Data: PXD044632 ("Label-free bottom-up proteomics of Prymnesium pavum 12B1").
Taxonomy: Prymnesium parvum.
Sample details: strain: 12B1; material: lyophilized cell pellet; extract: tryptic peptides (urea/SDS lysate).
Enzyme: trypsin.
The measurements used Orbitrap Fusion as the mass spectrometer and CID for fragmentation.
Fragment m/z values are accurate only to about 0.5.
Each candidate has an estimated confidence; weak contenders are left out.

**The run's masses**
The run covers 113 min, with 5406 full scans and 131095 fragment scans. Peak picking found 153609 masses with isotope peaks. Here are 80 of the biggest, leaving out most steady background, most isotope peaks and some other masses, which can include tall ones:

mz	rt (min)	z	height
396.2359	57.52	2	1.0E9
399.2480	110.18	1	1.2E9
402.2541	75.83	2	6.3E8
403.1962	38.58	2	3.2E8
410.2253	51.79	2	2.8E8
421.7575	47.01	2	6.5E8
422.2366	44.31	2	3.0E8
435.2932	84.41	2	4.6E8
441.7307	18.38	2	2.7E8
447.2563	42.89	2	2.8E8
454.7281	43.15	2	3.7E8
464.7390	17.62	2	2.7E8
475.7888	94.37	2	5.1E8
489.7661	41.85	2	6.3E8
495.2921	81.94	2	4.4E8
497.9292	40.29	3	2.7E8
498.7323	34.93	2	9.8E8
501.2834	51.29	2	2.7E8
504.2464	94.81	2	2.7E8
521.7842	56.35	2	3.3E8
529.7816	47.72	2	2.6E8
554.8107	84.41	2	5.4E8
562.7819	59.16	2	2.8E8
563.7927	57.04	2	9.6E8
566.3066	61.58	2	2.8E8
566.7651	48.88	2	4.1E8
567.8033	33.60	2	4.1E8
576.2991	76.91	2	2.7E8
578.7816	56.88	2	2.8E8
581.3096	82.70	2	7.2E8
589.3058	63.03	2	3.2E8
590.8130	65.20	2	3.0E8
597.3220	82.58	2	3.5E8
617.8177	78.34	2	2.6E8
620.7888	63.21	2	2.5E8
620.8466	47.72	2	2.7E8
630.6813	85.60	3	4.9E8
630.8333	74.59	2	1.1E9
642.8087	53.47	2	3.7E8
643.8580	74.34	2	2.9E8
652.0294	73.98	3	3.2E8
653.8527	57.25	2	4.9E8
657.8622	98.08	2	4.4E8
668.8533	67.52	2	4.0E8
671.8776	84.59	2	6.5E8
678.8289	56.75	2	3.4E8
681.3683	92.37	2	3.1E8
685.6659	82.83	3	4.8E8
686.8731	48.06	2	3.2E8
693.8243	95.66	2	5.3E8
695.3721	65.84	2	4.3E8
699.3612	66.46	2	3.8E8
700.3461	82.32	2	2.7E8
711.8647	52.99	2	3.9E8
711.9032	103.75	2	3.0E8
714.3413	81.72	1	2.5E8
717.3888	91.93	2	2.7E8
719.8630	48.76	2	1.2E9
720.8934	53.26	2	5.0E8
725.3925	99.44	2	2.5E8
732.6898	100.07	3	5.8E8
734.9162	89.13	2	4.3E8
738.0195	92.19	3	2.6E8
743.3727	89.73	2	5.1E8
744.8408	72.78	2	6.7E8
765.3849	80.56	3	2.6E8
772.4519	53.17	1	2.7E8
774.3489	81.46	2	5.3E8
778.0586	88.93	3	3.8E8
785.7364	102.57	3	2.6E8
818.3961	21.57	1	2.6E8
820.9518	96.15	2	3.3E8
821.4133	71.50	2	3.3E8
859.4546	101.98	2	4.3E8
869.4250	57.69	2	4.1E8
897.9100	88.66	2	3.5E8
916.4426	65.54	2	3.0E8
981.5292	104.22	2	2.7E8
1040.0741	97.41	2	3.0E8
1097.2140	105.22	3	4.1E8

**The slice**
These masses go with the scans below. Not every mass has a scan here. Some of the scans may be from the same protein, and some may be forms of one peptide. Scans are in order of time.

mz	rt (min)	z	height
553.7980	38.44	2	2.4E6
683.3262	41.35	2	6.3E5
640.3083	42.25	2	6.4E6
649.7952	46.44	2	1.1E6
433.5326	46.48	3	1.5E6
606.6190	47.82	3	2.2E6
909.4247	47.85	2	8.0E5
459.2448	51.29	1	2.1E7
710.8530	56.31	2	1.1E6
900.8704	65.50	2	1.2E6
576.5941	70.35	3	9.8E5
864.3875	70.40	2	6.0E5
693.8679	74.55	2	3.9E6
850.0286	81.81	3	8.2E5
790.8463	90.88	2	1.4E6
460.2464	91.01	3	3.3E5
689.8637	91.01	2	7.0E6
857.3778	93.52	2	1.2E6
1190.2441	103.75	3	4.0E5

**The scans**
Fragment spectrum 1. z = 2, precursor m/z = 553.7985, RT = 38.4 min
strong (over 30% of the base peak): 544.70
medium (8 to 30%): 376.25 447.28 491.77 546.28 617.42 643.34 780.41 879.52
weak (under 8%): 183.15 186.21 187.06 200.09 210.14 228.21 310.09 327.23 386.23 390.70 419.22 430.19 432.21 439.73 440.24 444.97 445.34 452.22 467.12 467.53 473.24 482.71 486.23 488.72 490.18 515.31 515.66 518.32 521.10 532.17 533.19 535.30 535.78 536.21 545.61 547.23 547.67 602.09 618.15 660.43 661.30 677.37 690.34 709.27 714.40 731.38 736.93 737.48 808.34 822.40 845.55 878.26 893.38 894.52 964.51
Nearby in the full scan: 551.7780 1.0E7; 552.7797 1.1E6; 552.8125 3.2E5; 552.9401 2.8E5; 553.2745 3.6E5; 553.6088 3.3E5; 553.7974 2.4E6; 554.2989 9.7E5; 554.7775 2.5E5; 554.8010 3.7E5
Peaks accounted for:
* 376.25 = y(3)
* 447.28 = y(4)
* 546.28 = y(5)
* 617.42 = y(6)
* 780.41 = y(7)
* 879.52 = y(8)
* 440.24 = y(8)++
* 228.21 = b(2)
* 327.23 = b(3)
* 660.43 = b(6)
* 310.09 = b(3)-NH3
* 473.24 = b(4)-NH3
* 643.34 = b(6)-NH3
* 714.40 = b(7)-NH3
* 200.09 = a(2)
* 544.70 = prec-H2O++
* 547.23 = y(5) 13C
Candidate sequences: {"QVVYAVANSR": 0.99}
Protein: peptidylprolyl isomerase (AB1Y20_002323, A0AB34J878)

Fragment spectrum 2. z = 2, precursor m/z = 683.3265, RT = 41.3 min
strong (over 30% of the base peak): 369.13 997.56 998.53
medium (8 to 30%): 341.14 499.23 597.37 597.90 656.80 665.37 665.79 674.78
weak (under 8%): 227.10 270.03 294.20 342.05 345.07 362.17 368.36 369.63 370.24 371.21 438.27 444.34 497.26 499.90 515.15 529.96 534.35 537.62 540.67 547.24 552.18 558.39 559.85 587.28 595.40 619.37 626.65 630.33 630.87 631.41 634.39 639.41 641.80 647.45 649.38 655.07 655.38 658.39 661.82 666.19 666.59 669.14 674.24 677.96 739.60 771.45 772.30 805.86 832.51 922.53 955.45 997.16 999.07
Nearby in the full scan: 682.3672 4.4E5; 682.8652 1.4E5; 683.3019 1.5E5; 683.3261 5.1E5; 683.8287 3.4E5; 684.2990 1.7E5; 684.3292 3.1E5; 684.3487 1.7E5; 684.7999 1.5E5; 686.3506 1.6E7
Peaks accounted for:
* 771.45 = y(7)
* 997.56 = y(9)
* 499.23 = y(9)++
* 597.37 = y(11)++
* 270.03 = b(3)
* 369.13 = b(4)
* 595.40 = b(6)
* 922.53 = b(9)
* 341.14 = a(4)
* 438.27 = a(5)
* 772.30 = y(7) 13C
* 998.53 = y(9) 13C
Candidate sequences: {"GDPVPEPTEEPAK": 0.99}
Protein: Nucleolar protein 56 (AB1Y20_023703, A0AB34JFG4)

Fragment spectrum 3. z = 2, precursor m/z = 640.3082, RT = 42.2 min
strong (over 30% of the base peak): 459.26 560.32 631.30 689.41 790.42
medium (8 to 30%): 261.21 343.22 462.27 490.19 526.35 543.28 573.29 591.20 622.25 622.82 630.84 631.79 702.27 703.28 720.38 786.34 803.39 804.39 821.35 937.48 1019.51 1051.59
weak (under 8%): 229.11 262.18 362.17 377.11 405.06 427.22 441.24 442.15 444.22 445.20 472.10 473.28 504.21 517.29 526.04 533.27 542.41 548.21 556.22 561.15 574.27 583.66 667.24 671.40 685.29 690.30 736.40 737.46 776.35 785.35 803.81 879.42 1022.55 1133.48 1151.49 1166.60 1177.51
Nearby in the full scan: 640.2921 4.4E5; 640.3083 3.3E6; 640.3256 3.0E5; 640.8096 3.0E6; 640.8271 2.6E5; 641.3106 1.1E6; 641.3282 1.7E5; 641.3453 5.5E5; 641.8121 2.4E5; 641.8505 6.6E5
Peaks accounted for:
* 261.21 = y(2)
* 362.17 = y(3)
* 459.26 = y(4)
* 560.32 = y(5)
* 689.41 = y(6)
* 790.42 = y(7)
* 937.48 = y(8)
* 1051.59 = y(9)
* 526.35 = y(9)++
* 1166.60 = y(10)
* 229.11 = b(2)
* 343.22 = b(3)
* 490.19 = b(4)
* 591.20 = b(5)
* 720.38 = b(6)
* 821.35 = b(7)
* 1019.51 = b(9)
* 1133.48 = b(10)
* 441.24 = y(4)-H2O
* 542.41 = y(5)-H2O
* 543.28 = y(5)-NH3
* 671.40 = y(6)-H2O
* 473.28 = b(4)-NH3
* 573.29 = b(5)-H2O
* 702.27 = b(6)-H2O
* 703.28 = b(6)-NH3
* 803.39 = b(7)-H2O
* 462.27 = a(4)
* 631.30 = prec-H2O++
* 561.15 = y(5) 13C
* 690.30 = y(6) 13C
Candidate sequences: {"IDNFTETPTNK": 0.99}
Protein: Nucleolar protein 56 (AB1Y20_023703, A0AB34JFG4)

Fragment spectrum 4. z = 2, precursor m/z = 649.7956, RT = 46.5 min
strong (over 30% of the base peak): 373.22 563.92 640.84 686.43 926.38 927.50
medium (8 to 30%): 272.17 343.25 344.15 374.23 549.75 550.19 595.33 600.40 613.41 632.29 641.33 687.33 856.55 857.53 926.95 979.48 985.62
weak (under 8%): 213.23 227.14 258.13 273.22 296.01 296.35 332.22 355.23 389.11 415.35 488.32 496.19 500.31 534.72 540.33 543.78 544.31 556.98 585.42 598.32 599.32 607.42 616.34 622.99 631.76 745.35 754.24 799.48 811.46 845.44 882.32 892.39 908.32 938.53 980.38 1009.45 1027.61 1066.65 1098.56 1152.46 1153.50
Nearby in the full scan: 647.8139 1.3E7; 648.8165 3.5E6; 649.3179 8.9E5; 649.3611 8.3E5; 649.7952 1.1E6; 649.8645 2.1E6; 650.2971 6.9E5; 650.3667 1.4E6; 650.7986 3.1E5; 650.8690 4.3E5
Peaks accounted for:
* 373.22 = y(3)
* 488.32 = y(4)
* 616.34 = y(5)
* 745.35 = y(6)
* 892.39 = y(7)
* 979.48 = y(8)
* 563.92 = y(9)++
* 811.46 = b(7)
* 926.38 = b(8)
* 1152.46 = b(10)
* 258.13 = y(2)-H2O
* 355.23 = y(3)-H2O
* 598.32 = y(5)-H2O
* 389.11 = b(4)-H2O
* 908.32 = b(8)-H2O
* 640.84 = prec-H2O++
* 374.23 = y(3) 13C
* 980.38 = y(8) 13C
* 1153.50 = b(10) 13C
Candidate sequences: {"GDFSFEKDPEK": 0.99}
Protein: Uncharacterized protein (AB1Y20_004056, A0AB34J8V3)

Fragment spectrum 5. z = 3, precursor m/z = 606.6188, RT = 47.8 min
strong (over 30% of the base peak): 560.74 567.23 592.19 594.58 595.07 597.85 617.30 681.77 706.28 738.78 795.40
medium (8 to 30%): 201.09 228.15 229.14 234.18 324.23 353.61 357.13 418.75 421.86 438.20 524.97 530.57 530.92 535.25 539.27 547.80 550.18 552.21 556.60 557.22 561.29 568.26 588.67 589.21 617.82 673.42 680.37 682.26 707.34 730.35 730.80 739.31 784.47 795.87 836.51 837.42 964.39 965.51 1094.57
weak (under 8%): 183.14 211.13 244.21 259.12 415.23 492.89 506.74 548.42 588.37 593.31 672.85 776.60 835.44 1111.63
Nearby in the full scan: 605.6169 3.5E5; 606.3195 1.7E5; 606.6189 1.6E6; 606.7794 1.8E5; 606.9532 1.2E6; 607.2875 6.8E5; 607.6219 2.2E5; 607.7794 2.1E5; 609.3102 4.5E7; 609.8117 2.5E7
Peaks accounted for:
* 234.18 = y(2)
* 535.25 = y(5)
* 592.19 = y(6)
* 706.28 = y(7)
* 353.61 = y(7)++
* 835.44 = y(8)
* 964.39 = y(9)
* 560.74 = y(10)++
* 617.30 = y(11)++
* 681.77 = y(12)++
* 738.78 = y(13)++
* 795.40 = y(14)++
* 530.92 = y(14)+++
* 229.14 = b(2)
* 672.85 = y(12)-H2O++
* 211.13 = b(2)-H2O
* 324.23 = b(3)-H2O
* 438.20 = b(4)-H2O
* 567.23 = b(5)-H2O
* 680.37 = b(6)-H2O
* 965.51 = b(8)-H2O
* 1094.57 = b(9)-H2O
* 547.80 = b(9)-H2O++
* 201.09 = a(2)
* 557.22 = b(9)++ or a(5)
* 593.31 = y(6) 13C
* 707.34 = y(7) 13C
Candidate sequences: {"EVLNELREENGGDESK": 0.99}
Protein: Nucleolar protein 56 (AB1Y20_023703, A0AB34JFG4)

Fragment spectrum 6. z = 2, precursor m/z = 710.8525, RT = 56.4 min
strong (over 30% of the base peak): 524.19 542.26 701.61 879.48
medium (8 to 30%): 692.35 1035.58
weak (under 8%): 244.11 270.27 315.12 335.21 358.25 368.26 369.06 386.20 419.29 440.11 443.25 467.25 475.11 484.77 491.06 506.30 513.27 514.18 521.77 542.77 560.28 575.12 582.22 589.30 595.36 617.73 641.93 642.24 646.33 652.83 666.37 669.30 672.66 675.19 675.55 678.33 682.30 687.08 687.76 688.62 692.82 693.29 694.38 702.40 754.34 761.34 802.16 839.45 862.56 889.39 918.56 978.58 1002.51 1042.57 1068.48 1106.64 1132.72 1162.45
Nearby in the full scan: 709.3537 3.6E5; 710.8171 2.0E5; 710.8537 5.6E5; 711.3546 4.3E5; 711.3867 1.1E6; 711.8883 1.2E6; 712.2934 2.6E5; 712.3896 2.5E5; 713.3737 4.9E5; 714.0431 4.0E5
Peaks accounted for:
* 419.29 = y(4)
* 582.22 = y(5)
* 669.30 = y(6)
* 879.48 = y(8)
* 978.58 = y(9)
* 1035.58 = y(10)
* 1106.64 = y(11)
* 589.30 = y(12)++
* 244.11 = b(3)
* 315.12 = b(4)
* 386.20 = b(5)
* 443.25 = b(6)
* 542.26 = b(7)
* 839.45 = b(10)
* 1002.51 = b(11)
* 368.26 = b(5)-H2O
* 524.19 = b(7)-H2O
* 701.61 = prec-H2O++
Candidate sequences: {"GEGAAGVPLSYANSK": 0.99}
Protein: peptidylprolyl isomerase (AB1Y20_002323, A0AB34J878)

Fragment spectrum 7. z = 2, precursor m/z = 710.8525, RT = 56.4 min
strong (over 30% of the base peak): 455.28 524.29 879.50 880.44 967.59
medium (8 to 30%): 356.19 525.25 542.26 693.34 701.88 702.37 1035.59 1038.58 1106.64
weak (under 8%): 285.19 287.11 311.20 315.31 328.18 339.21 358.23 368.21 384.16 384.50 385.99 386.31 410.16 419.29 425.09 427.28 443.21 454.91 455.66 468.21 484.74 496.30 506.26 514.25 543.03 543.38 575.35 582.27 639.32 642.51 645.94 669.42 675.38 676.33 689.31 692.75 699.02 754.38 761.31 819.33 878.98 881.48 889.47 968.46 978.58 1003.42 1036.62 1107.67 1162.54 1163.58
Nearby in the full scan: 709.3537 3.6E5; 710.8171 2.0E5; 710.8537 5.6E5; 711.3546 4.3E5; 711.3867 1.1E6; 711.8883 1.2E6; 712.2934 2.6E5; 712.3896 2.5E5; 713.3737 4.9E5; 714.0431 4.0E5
The same precursor as scan 6 and at about the same time. Recurring here: that scan's b(7), y(4), y(5), y(6), y(8), y(9), y(10) and y(11).
Peaks accounted for:
* 419.29 = y(4)
* 582.27 = y(5)
* 669.42 = y(6)
* 879.50 = y(8)
* 978.58 = y(9)
* 1035.59 = y(10)
* 1106.64 = y(11)
* 315.31 = b(4)
* 386.31 = b(5)
* 443.21 = b(6)
* 542.26 = b(7)
* 639.32 = b(8)
* 368.21 = b(5)-H2O
* 425.09 = b(6)-H2O
* 524.29 = b(7)-H2O
* 287.11 = a(4)
* 358.23 = a(5)
* 701.88 = prec-H2O++
* 525.25 = b(7)-H2O 13C
* 880.44 = y(8) 13C
* 1036.62 = y(10) 13C
* 1107.67 = y(11) 13C
Candidate sequences: {"GEGAAGVPLSYANSK": 0.99}
Protein: peptidylprolyl isomerase (AB1Y20_002323, A0AB34J878)

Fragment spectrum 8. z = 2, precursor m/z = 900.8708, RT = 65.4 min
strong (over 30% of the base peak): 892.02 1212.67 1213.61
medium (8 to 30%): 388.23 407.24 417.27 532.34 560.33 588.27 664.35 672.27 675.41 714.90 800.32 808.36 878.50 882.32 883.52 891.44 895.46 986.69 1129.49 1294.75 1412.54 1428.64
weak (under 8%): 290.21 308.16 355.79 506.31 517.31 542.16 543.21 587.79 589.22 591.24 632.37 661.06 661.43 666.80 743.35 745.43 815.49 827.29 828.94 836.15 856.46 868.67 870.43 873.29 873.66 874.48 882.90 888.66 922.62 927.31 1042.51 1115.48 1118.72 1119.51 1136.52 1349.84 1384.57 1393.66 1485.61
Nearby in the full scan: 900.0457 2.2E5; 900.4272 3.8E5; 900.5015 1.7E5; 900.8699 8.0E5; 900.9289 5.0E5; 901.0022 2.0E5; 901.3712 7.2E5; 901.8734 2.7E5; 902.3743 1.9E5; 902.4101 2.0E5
Peaks accounted for:
* 417.27 = y(4)
* 532.34 = y(5)
* 661.43 = y(6)
* 808.36 = y(7)
* 895.46 = y(8)
* 1042.51 = y(9)
* 1129.49 = y(10)
* 1428.64 = y(13)
* 714.90 = y(13)++
* 1485.61 = y(14)
* 743.35 = y(14)++
* 800.32 = y(16)++
* 828.94 = y(17)++
* 672.27 = b(9)
* 1384.57 = b(15)
* 878.50 = y(8)-NH3 or a(11)
* 892.02 = prec-H2O++
Candidate sequences: {"SGGGGGPSDSFSFEDNGAR": 0.99}
Protein: peptidylprolyl isomerase (AB1Y20_002323, A0AB34J878)

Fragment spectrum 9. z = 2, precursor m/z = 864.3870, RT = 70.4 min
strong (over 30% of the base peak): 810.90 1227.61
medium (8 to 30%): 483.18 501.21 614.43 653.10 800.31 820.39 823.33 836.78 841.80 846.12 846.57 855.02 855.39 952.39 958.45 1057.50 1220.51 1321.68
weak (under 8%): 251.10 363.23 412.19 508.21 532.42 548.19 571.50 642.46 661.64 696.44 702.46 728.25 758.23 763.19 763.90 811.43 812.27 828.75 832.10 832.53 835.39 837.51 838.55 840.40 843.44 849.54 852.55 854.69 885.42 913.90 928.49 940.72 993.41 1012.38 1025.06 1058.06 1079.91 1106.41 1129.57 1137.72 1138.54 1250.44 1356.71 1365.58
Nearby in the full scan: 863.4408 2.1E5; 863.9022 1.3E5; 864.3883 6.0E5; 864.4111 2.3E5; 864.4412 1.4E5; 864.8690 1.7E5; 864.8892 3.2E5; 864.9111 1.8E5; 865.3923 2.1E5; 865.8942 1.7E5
Peaks accounted for:
* 363.23 = y(3)
* 843.44 = y(7)
* 958.45 = y(8)
* 1057.50 = y(9)
* 1220.51 = y(10)
* 1321.68 = y(11)
* 508.21 = b(4)
* 885.42 = b(7)
* 1365.58 = b(11)
* 696.44 = y(6)-H2O
* 251.10 = a(2)
* 855.39 = prec-H2O++
Candidate sequences: {"DYQTYVDETHLTDK": 0.90}
Protein: Uncharacterized protein (AB1Y20_006499, A0AB34IXM1)

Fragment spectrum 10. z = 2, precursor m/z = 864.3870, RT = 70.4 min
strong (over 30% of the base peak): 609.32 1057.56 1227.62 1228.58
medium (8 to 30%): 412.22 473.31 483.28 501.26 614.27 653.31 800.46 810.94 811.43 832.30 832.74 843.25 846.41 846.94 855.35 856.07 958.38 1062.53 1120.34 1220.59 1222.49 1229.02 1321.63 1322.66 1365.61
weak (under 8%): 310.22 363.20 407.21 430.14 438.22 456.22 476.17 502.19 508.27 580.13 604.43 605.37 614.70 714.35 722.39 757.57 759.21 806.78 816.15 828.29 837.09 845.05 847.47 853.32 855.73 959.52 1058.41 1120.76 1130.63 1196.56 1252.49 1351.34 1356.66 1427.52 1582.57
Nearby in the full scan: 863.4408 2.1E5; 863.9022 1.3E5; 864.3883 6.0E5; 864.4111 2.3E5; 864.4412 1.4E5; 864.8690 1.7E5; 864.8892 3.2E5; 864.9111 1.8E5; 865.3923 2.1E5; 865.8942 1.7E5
The same precursor as scan 9 and at about the same time. Recurring here: that scan's b(4), b(11), y(3), y(8), y(9), y(10) and y(11).
Peaks accounted for:
* 363.20 = y(3)
* 476.17 = y(4)
* 714.35 = y(6)
* 958.38 = y(8)
* 1057.56 = y(9)
* 1220.59 = y(10)
* 1321.63 = y(11)
* 407.21 = b(3)
* 508.27 = b(4)
* 1252.49 = b(10)
* 1365.61 = b(11)
* 653.31 = b(5)-H2O
* 855.35 = prec-H2O++
* 959.52 = y(8) 13C
* 1058.41 = y(9) 13C
* 1322.66 = y(11) 13C
Candidate sequences: {"DYQTYVDETHLTDK": 0.99}
Protein: Uncharacterized protein (AB1Y20_006499, A0AB34IXM1)

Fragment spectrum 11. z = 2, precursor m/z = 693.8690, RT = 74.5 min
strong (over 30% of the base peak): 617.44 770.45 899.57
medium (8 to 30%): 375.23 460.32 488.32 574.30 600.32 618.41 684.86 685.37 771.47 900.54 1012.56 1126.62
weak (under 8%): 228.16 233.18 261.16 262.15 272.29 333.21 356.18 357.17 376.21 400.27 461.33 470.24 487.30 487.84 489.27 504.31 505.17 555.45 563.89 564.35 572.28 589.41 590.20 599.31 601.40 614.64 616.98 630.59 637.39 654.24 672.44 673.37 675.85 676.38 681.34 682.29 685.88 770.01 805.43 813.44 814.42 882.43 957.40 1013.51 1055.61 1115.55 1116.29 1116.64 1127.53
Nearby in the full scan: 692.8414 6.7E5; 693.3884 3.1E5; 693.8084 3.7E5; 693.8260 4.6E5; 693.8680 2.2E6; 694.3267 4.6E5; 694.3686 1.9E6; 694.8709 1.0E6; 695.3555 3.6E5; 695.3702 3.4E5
Peaks accounted for:
* 272.29 = y(2)
* 400.27 = y(3)
* 487.30 = y(4)
* 574.30 = y(5)
* 673.37 = y(6)
* 770.45 = y(7)
* 899.57 = y(8)
* 1012.56 = y(9)
* 1126.62 = y(10)
* 563.89 = y(10)++
* 637.39 = y(11)++
* 261.16 = b(2)
* 375.23 = b(3)
* 488.32 = b(4)
* 617.44 = b(5)
* 813.44 = b(7)
* 900.54 = b(8)
* 1115.55 = b(10)
* 357.17 = b(3)-H2O
* 599.31 = b(5)-H2O
* 600.32 = b(5)-NH3
* 233.18 = a(2)
* 460.32 = a(4)
* 589.41 = a(5)
* 684.86 = prec-H2O++
* 376.21 = b(3) 13C
* 489.27 = b(4) 13C
* 601.40 = b(5)-NH3 13C
* 618.41 = b(5) 13C
* 771.47 = y(7) 13C
* 814.42 = b(7) 13C
* 1013.51 = y(9) 13C
* 1127.53 = y(10) 13C
Candidate sequences: {"IFNIEPVSSQPR": 0.99}
Protein: Uncharacterized protein (AB1Y20_006499, A0AB34IXM1)

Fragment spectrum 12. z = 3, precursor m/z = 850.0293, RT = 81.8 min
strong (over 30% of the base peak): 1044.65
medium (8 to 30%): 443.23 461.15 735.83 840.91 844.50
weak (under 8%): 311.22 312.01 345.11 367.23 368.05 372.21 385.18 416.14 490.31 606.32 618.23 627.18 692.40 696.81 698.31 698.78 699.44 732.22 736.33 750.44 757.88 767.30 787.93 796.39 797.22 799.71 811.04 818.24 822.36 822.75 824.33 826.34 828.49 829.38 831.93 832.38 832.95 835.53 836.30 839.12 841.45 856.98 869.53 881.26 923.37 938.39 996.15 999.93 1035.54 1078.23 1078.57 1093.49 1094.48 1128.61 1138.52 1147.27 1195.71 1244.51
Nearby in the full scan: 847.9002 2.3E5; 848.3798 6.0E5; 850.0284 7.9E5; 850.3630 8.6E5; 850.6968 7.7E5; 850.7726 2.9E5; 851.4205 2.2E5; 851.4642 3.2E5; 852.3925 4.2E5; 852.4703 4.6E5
Peaks accounted for:
* 490.31 = y(3)
* 844.50 = y(6)
* 735.83 = y(12)++
* 828.49 = y(14)++
* 856.98 = y(15)++
* 996.15 = y(17)++
* 1044.65 = y(18)++
* 1138.52 = y(20)++
* 1195.71 = y(22)++
* 461.15 = b(6)
* 1078.57 = b(12)
* 443.23 = b(6)-H2O
Candidate sequences: {"ASGGGMPDYGGKPPEGMDPQEWER": 0.99}
Protein: Uncharacterized protein (AB1Y20_004056, A0AB34J8V3)

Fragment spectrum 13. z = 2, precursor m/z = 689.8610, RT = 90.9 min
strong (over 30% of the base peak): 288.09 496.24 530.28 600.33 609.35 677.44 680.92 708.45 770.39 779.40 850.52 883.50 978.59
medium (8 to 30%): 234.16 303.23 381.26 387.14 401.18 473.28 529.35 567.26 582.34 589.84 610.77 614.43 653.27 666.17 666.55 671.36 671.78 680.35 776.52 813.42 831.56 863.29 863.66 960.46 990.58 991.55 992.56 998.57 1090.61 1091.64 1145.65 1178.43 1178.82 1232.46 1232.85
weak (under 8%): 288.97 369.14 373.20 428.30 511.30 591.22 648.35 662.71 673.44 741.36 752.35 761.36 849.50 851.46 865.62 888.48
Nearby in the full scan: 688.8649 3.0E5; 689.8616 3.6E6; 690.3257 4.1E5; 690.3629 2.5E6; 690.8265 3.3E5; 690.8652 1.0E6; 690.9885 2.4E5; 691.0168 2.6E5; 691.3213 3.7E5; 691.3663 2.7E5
Peaks accounted for:
* 234.16 = y(2)
* 381.26 = y(3)
* 496.24 = y(4)
* 609.35 = y(5)
* 708.45 = y(6)
* 779.40 = y(7)
* 850.52 = y(8)
* 978.59 = y(9)
* 1091.64 = y(10)
* 610.77 = y(11)++
* 288.09 = b(3)
* 401.18 = b(4)
* 529.35 = b(5)
* 600.33 = b(6)
* 671.36 = b(7)
* 770.39 = b(8)
* 883.50 = b(9)
* 998.57 = b(10)
* 1145.65 = b(11)
* 591.22 = y(5)-H2O
* 761.36 = y(7)-H2O
* 511.30 = b(5)-H2O
* 582.34 = b(6)-H2O
* 653.27 = b(7)-H2O
* 752.35 = b(8)-H2O
* 865.62 = b(9)-H2O
* 373.20 = a(4)
* 680.92 = prec-H2O++
* 851.46 = y(8) 13C
Candidate sequences: {"SAELQAAVLDFSK": 0.99}
Protein: Nucleolar protein 56 (AB1Y20_023703, A0AB34JFG4)

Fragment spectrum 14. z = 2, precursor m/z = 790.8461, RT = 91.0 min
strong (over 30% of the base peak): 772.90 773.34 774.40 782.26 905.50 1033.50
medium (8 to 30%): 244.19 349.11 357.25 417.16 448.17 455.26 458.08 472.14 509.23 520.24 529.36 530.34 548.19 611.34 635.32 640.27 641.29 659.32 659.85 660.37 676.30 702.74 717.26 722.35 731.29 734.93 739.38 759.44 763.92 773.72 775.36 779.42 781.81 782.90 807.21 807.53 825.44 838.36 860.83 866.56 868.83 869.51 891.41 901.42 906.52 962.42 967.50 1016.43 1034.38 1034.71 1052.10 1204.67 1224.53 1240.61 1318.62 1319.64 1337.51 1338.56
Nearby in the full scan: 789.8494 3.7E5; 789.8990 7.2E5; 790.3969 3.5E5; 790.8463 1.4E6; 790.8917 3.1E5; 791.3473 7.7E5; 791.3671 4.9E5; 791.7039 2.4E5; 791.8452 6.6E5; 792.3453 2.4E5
Peaks accounted for:
* 244.19 = y(2)
* 357.25 = y(3)
* 472.14 = y(4)
* 529.36 = y(5)
* 660.37 = y(6)
* 717.26 = y(7)
* 774.40 = y(8)
* 905.50 = y(9)
* 1033.50 = y(10)
* 1318.62 = y(13)
* 659.85 = y(13)++
* 548.19 = b(5)
* 676.30 = b(6)
* 807.21 = b(7)
* 1224.53 = b(12)
* 1337.51 = b(13)
* 455.26 = y(4)-NH3
* 1016.43 = y(10)-NH3
* 417.16 = b(4)-H2O
* 659.32 = b(6)-NH3
* 520.24 = a(5)
* 782.26 = prec-H2O++
* 775.36 = y(8) 13C
* 906.52 = y(9) 13C
* 1319.64 = y(13) 13C
* 1338.56 = b(13) 13C
Candidate sequences: {"MMDGIQMGGMGDLPK": 0.99}
Protein: Uncharacterized protein (AB1Y20_004056, A0AB34J8V3)

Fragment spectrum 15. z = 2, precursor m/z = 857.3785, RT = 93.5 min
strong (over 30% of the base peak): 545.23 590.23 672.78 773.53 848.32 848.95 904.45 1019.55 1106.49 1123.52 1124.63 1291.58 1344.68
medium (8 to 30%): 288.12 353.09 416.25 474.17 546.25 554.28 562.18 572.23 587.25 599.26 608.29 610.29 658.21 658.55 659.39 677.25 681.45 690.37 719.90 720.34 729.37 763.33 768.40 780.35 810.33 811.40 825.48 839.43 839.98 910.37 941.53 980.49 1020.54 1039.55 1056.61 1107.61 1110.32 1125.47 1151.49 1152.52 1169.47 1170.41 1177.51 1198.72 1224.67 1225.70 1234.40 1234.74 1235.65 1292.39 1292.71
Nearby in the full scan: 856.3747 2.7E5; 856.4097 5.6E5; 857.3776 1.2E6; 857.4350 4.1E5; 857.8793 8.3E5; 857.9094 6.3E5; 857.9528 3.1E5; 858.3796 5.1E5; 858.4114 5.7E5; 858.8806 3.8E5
Peaks accounted for:
* 288.12 = y(2)
* 416.25 = y(3)
* 545.23 = y(4)
* 773.53 = y(6)
* 904.45 = y(7)
* 1019.55 = y(8)
* 1106.49 = y(9)
* 1177.51 = y(10)
* 1291.58 = y(12)
* 719.90 = y(13)++
* 763.33 = y(14)++
* 608.29 = b(7)
* 810.33 = b(9)
* 1169.47 = b(12)
* 590.23 = b(7)-H2O
* 677.25 = b(8)-H2O
* 1151.49 = b(12)-H2O
* 848.32 = prec-H2O++
* 546.25 = y(4) 13C
* 811.40 = b(9) 13C
* 1020.54 = y(8) 13C
* 1107.61 = y(9) 13C
* 1292.39 = y(12) 13C
Candidate sequences: {"GMSFGGASDMDIEQLR": 0.99}
Protein: Uncharacterized protein (AB1Y20_004056, A0AB34J8V3)

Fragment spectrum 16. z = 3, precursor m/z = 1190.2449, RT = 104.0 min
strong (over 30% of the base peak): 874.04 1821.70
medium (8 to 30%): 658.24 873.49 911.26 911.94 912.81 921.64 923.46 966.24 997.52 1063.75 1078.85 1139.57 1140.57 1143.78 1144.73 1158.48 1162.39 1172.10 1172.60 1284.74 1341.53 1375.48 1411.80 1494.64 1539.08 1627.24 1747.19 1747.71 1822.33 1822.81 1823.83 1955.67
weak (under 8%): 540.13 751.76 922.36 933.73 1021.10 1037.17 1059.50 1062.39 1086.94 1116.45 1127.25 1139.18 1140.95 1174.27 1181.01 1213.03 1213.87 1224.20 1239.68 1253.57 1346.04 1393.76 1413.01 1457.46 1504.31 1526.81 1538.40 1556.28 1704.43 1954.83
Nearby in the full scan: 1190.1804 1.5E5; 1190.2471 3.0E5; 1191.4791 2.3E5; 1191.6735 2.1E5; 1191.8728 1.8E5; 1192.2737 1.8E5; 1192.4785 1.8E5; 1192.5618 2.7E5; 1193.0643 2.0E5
Peaks accounted for:
* 997.52 = y(10)
* 1144.73 = y(11)
* 1411.80 = y(14)
* 1526.81 = y(15)
* 873.49 = b(9)
* 1059.50 = b(11)
* 1116.45 = b(12)
* 921.64 = b(19)++
* 1078.85 = b(22)++
* 1457.46 = b(30)++
* 1627.24 = b(33)++
* 923.46 = y(9)-NH3
* 1393.76 = y(14)-H2O
* 658.24 = b(6) or y(13)++
* 912.81 = b(19)-H2O++ or b(19)-NH3++
Candidate sequences: {"LKTGEESGAADGPDDDLGIEADPAVFGGEVVQIPAK as its M+1 isotope": 0.90}
Protein: Uncharacterized protein (AB1Y20_006499, A0AB34IXM1)

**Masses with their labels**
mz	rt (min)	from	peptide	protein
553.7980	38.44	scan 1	QVVYAVANSR	peptidylprolyl isomerase (A0AB34J878)
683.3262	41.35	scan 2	GDPVPEPTEEPAK	Nucleolar protein 56 (A0AB34JFG4)
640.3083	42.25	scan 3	IDNFTETPTNK	Nucleolar protein 56 (A0AB34JFG4)
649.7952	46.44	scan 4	GDFSFEKDPEK	Uncharacterized protein (A0AB34J8V3)
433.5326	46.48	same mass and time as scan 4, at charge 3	GDFSFEKDPEK	Uncharacterized protein (A0AB34J8V3)
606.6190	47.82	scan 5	EVLNELREENGGDESK	Nucleolar protein 56 (A0AB34JFG4)
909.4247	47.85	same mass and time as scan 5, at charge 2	EVLNELREENGGDESK	Nucleolar protein 56 (A0AB34JFG4)
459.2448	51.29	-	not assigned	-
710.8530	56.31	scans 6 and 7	GEGAAGVPLSYANSK	peptidylprolyl isomerase (A0AB34J878)
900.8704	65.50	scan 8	SGGGGGPSDSFSFEDNGAR	peptidylprolyl isomerase (A0AB34J878)
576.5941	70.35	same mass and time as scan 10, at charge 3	DYQTYVDETHLTDK	Uncharacterized protein (A0AB34IXM1)
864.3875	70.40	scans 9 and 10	DYQTYVDETHLTDK	Uncharacterized protein (A0AB34IXM1)
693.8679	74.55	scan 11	IFNIEPVSSQPR	Uncharacterized protein (A0AB34IXM1)
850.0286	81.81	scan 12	ASGGGMPDYGGKPPEGMDPQEWER	Uncharacterized protein (A0AB34J8V3)
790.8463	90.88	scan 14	MMDGIQMGGMGDLPK	Uncharacterized protein (A0AB34J8V3)
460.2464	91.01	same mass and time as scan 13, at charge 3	SAELQAAVLDFSK	Nucleolar protein 56 (A0AB34JFG4)
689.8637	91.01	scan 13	SAELQAAVLDFSK	Nucleolar protein 56 (A0AB34JFG4)
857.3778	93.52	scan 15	GMSFGGASDMDIEQLR	Uncharacterized protein (A0AB34J8V3)
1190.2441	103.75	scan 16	LKTGEESGAADGPDDDLGIEADPAVFGGEVVQIPAK as its M+1 isotope	Uncharacterized protein (A0AB34IXM1)

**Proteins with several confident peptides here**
- Scans 1, 6, 7 and 8: 3 peptides of peptidylprolyl isomerase (AB1Y20_002323, A0AB34J878). These scans cover residues 52-70, 85-94 and 203-217 of its 330 residues.
- Scans 2, 3, 5 and 13: 4 peptides of Nucleolar protein 56 (AB1Y20_023703, A0AB34JFG4). These scans cover residues 31-43, 388-398, 429-444 and 467-479 of its 524 residues.
- Scans 4, 12, 14 and 15: 4 peptides of Uncharacterized protein (AB1Y20_004056, A0AB34J8V3). These scans cover residues 84-107, 114-124, 135-150 and 155-169 of its 189 residues.
- Scans 9, 10, 11 and 16: 3 peptides of Uncharacterized protein (AB1Y20_006499, A0AB34IXM1). These scans cover residues 273-284, 657-670 and 813-848 of its 947 residues.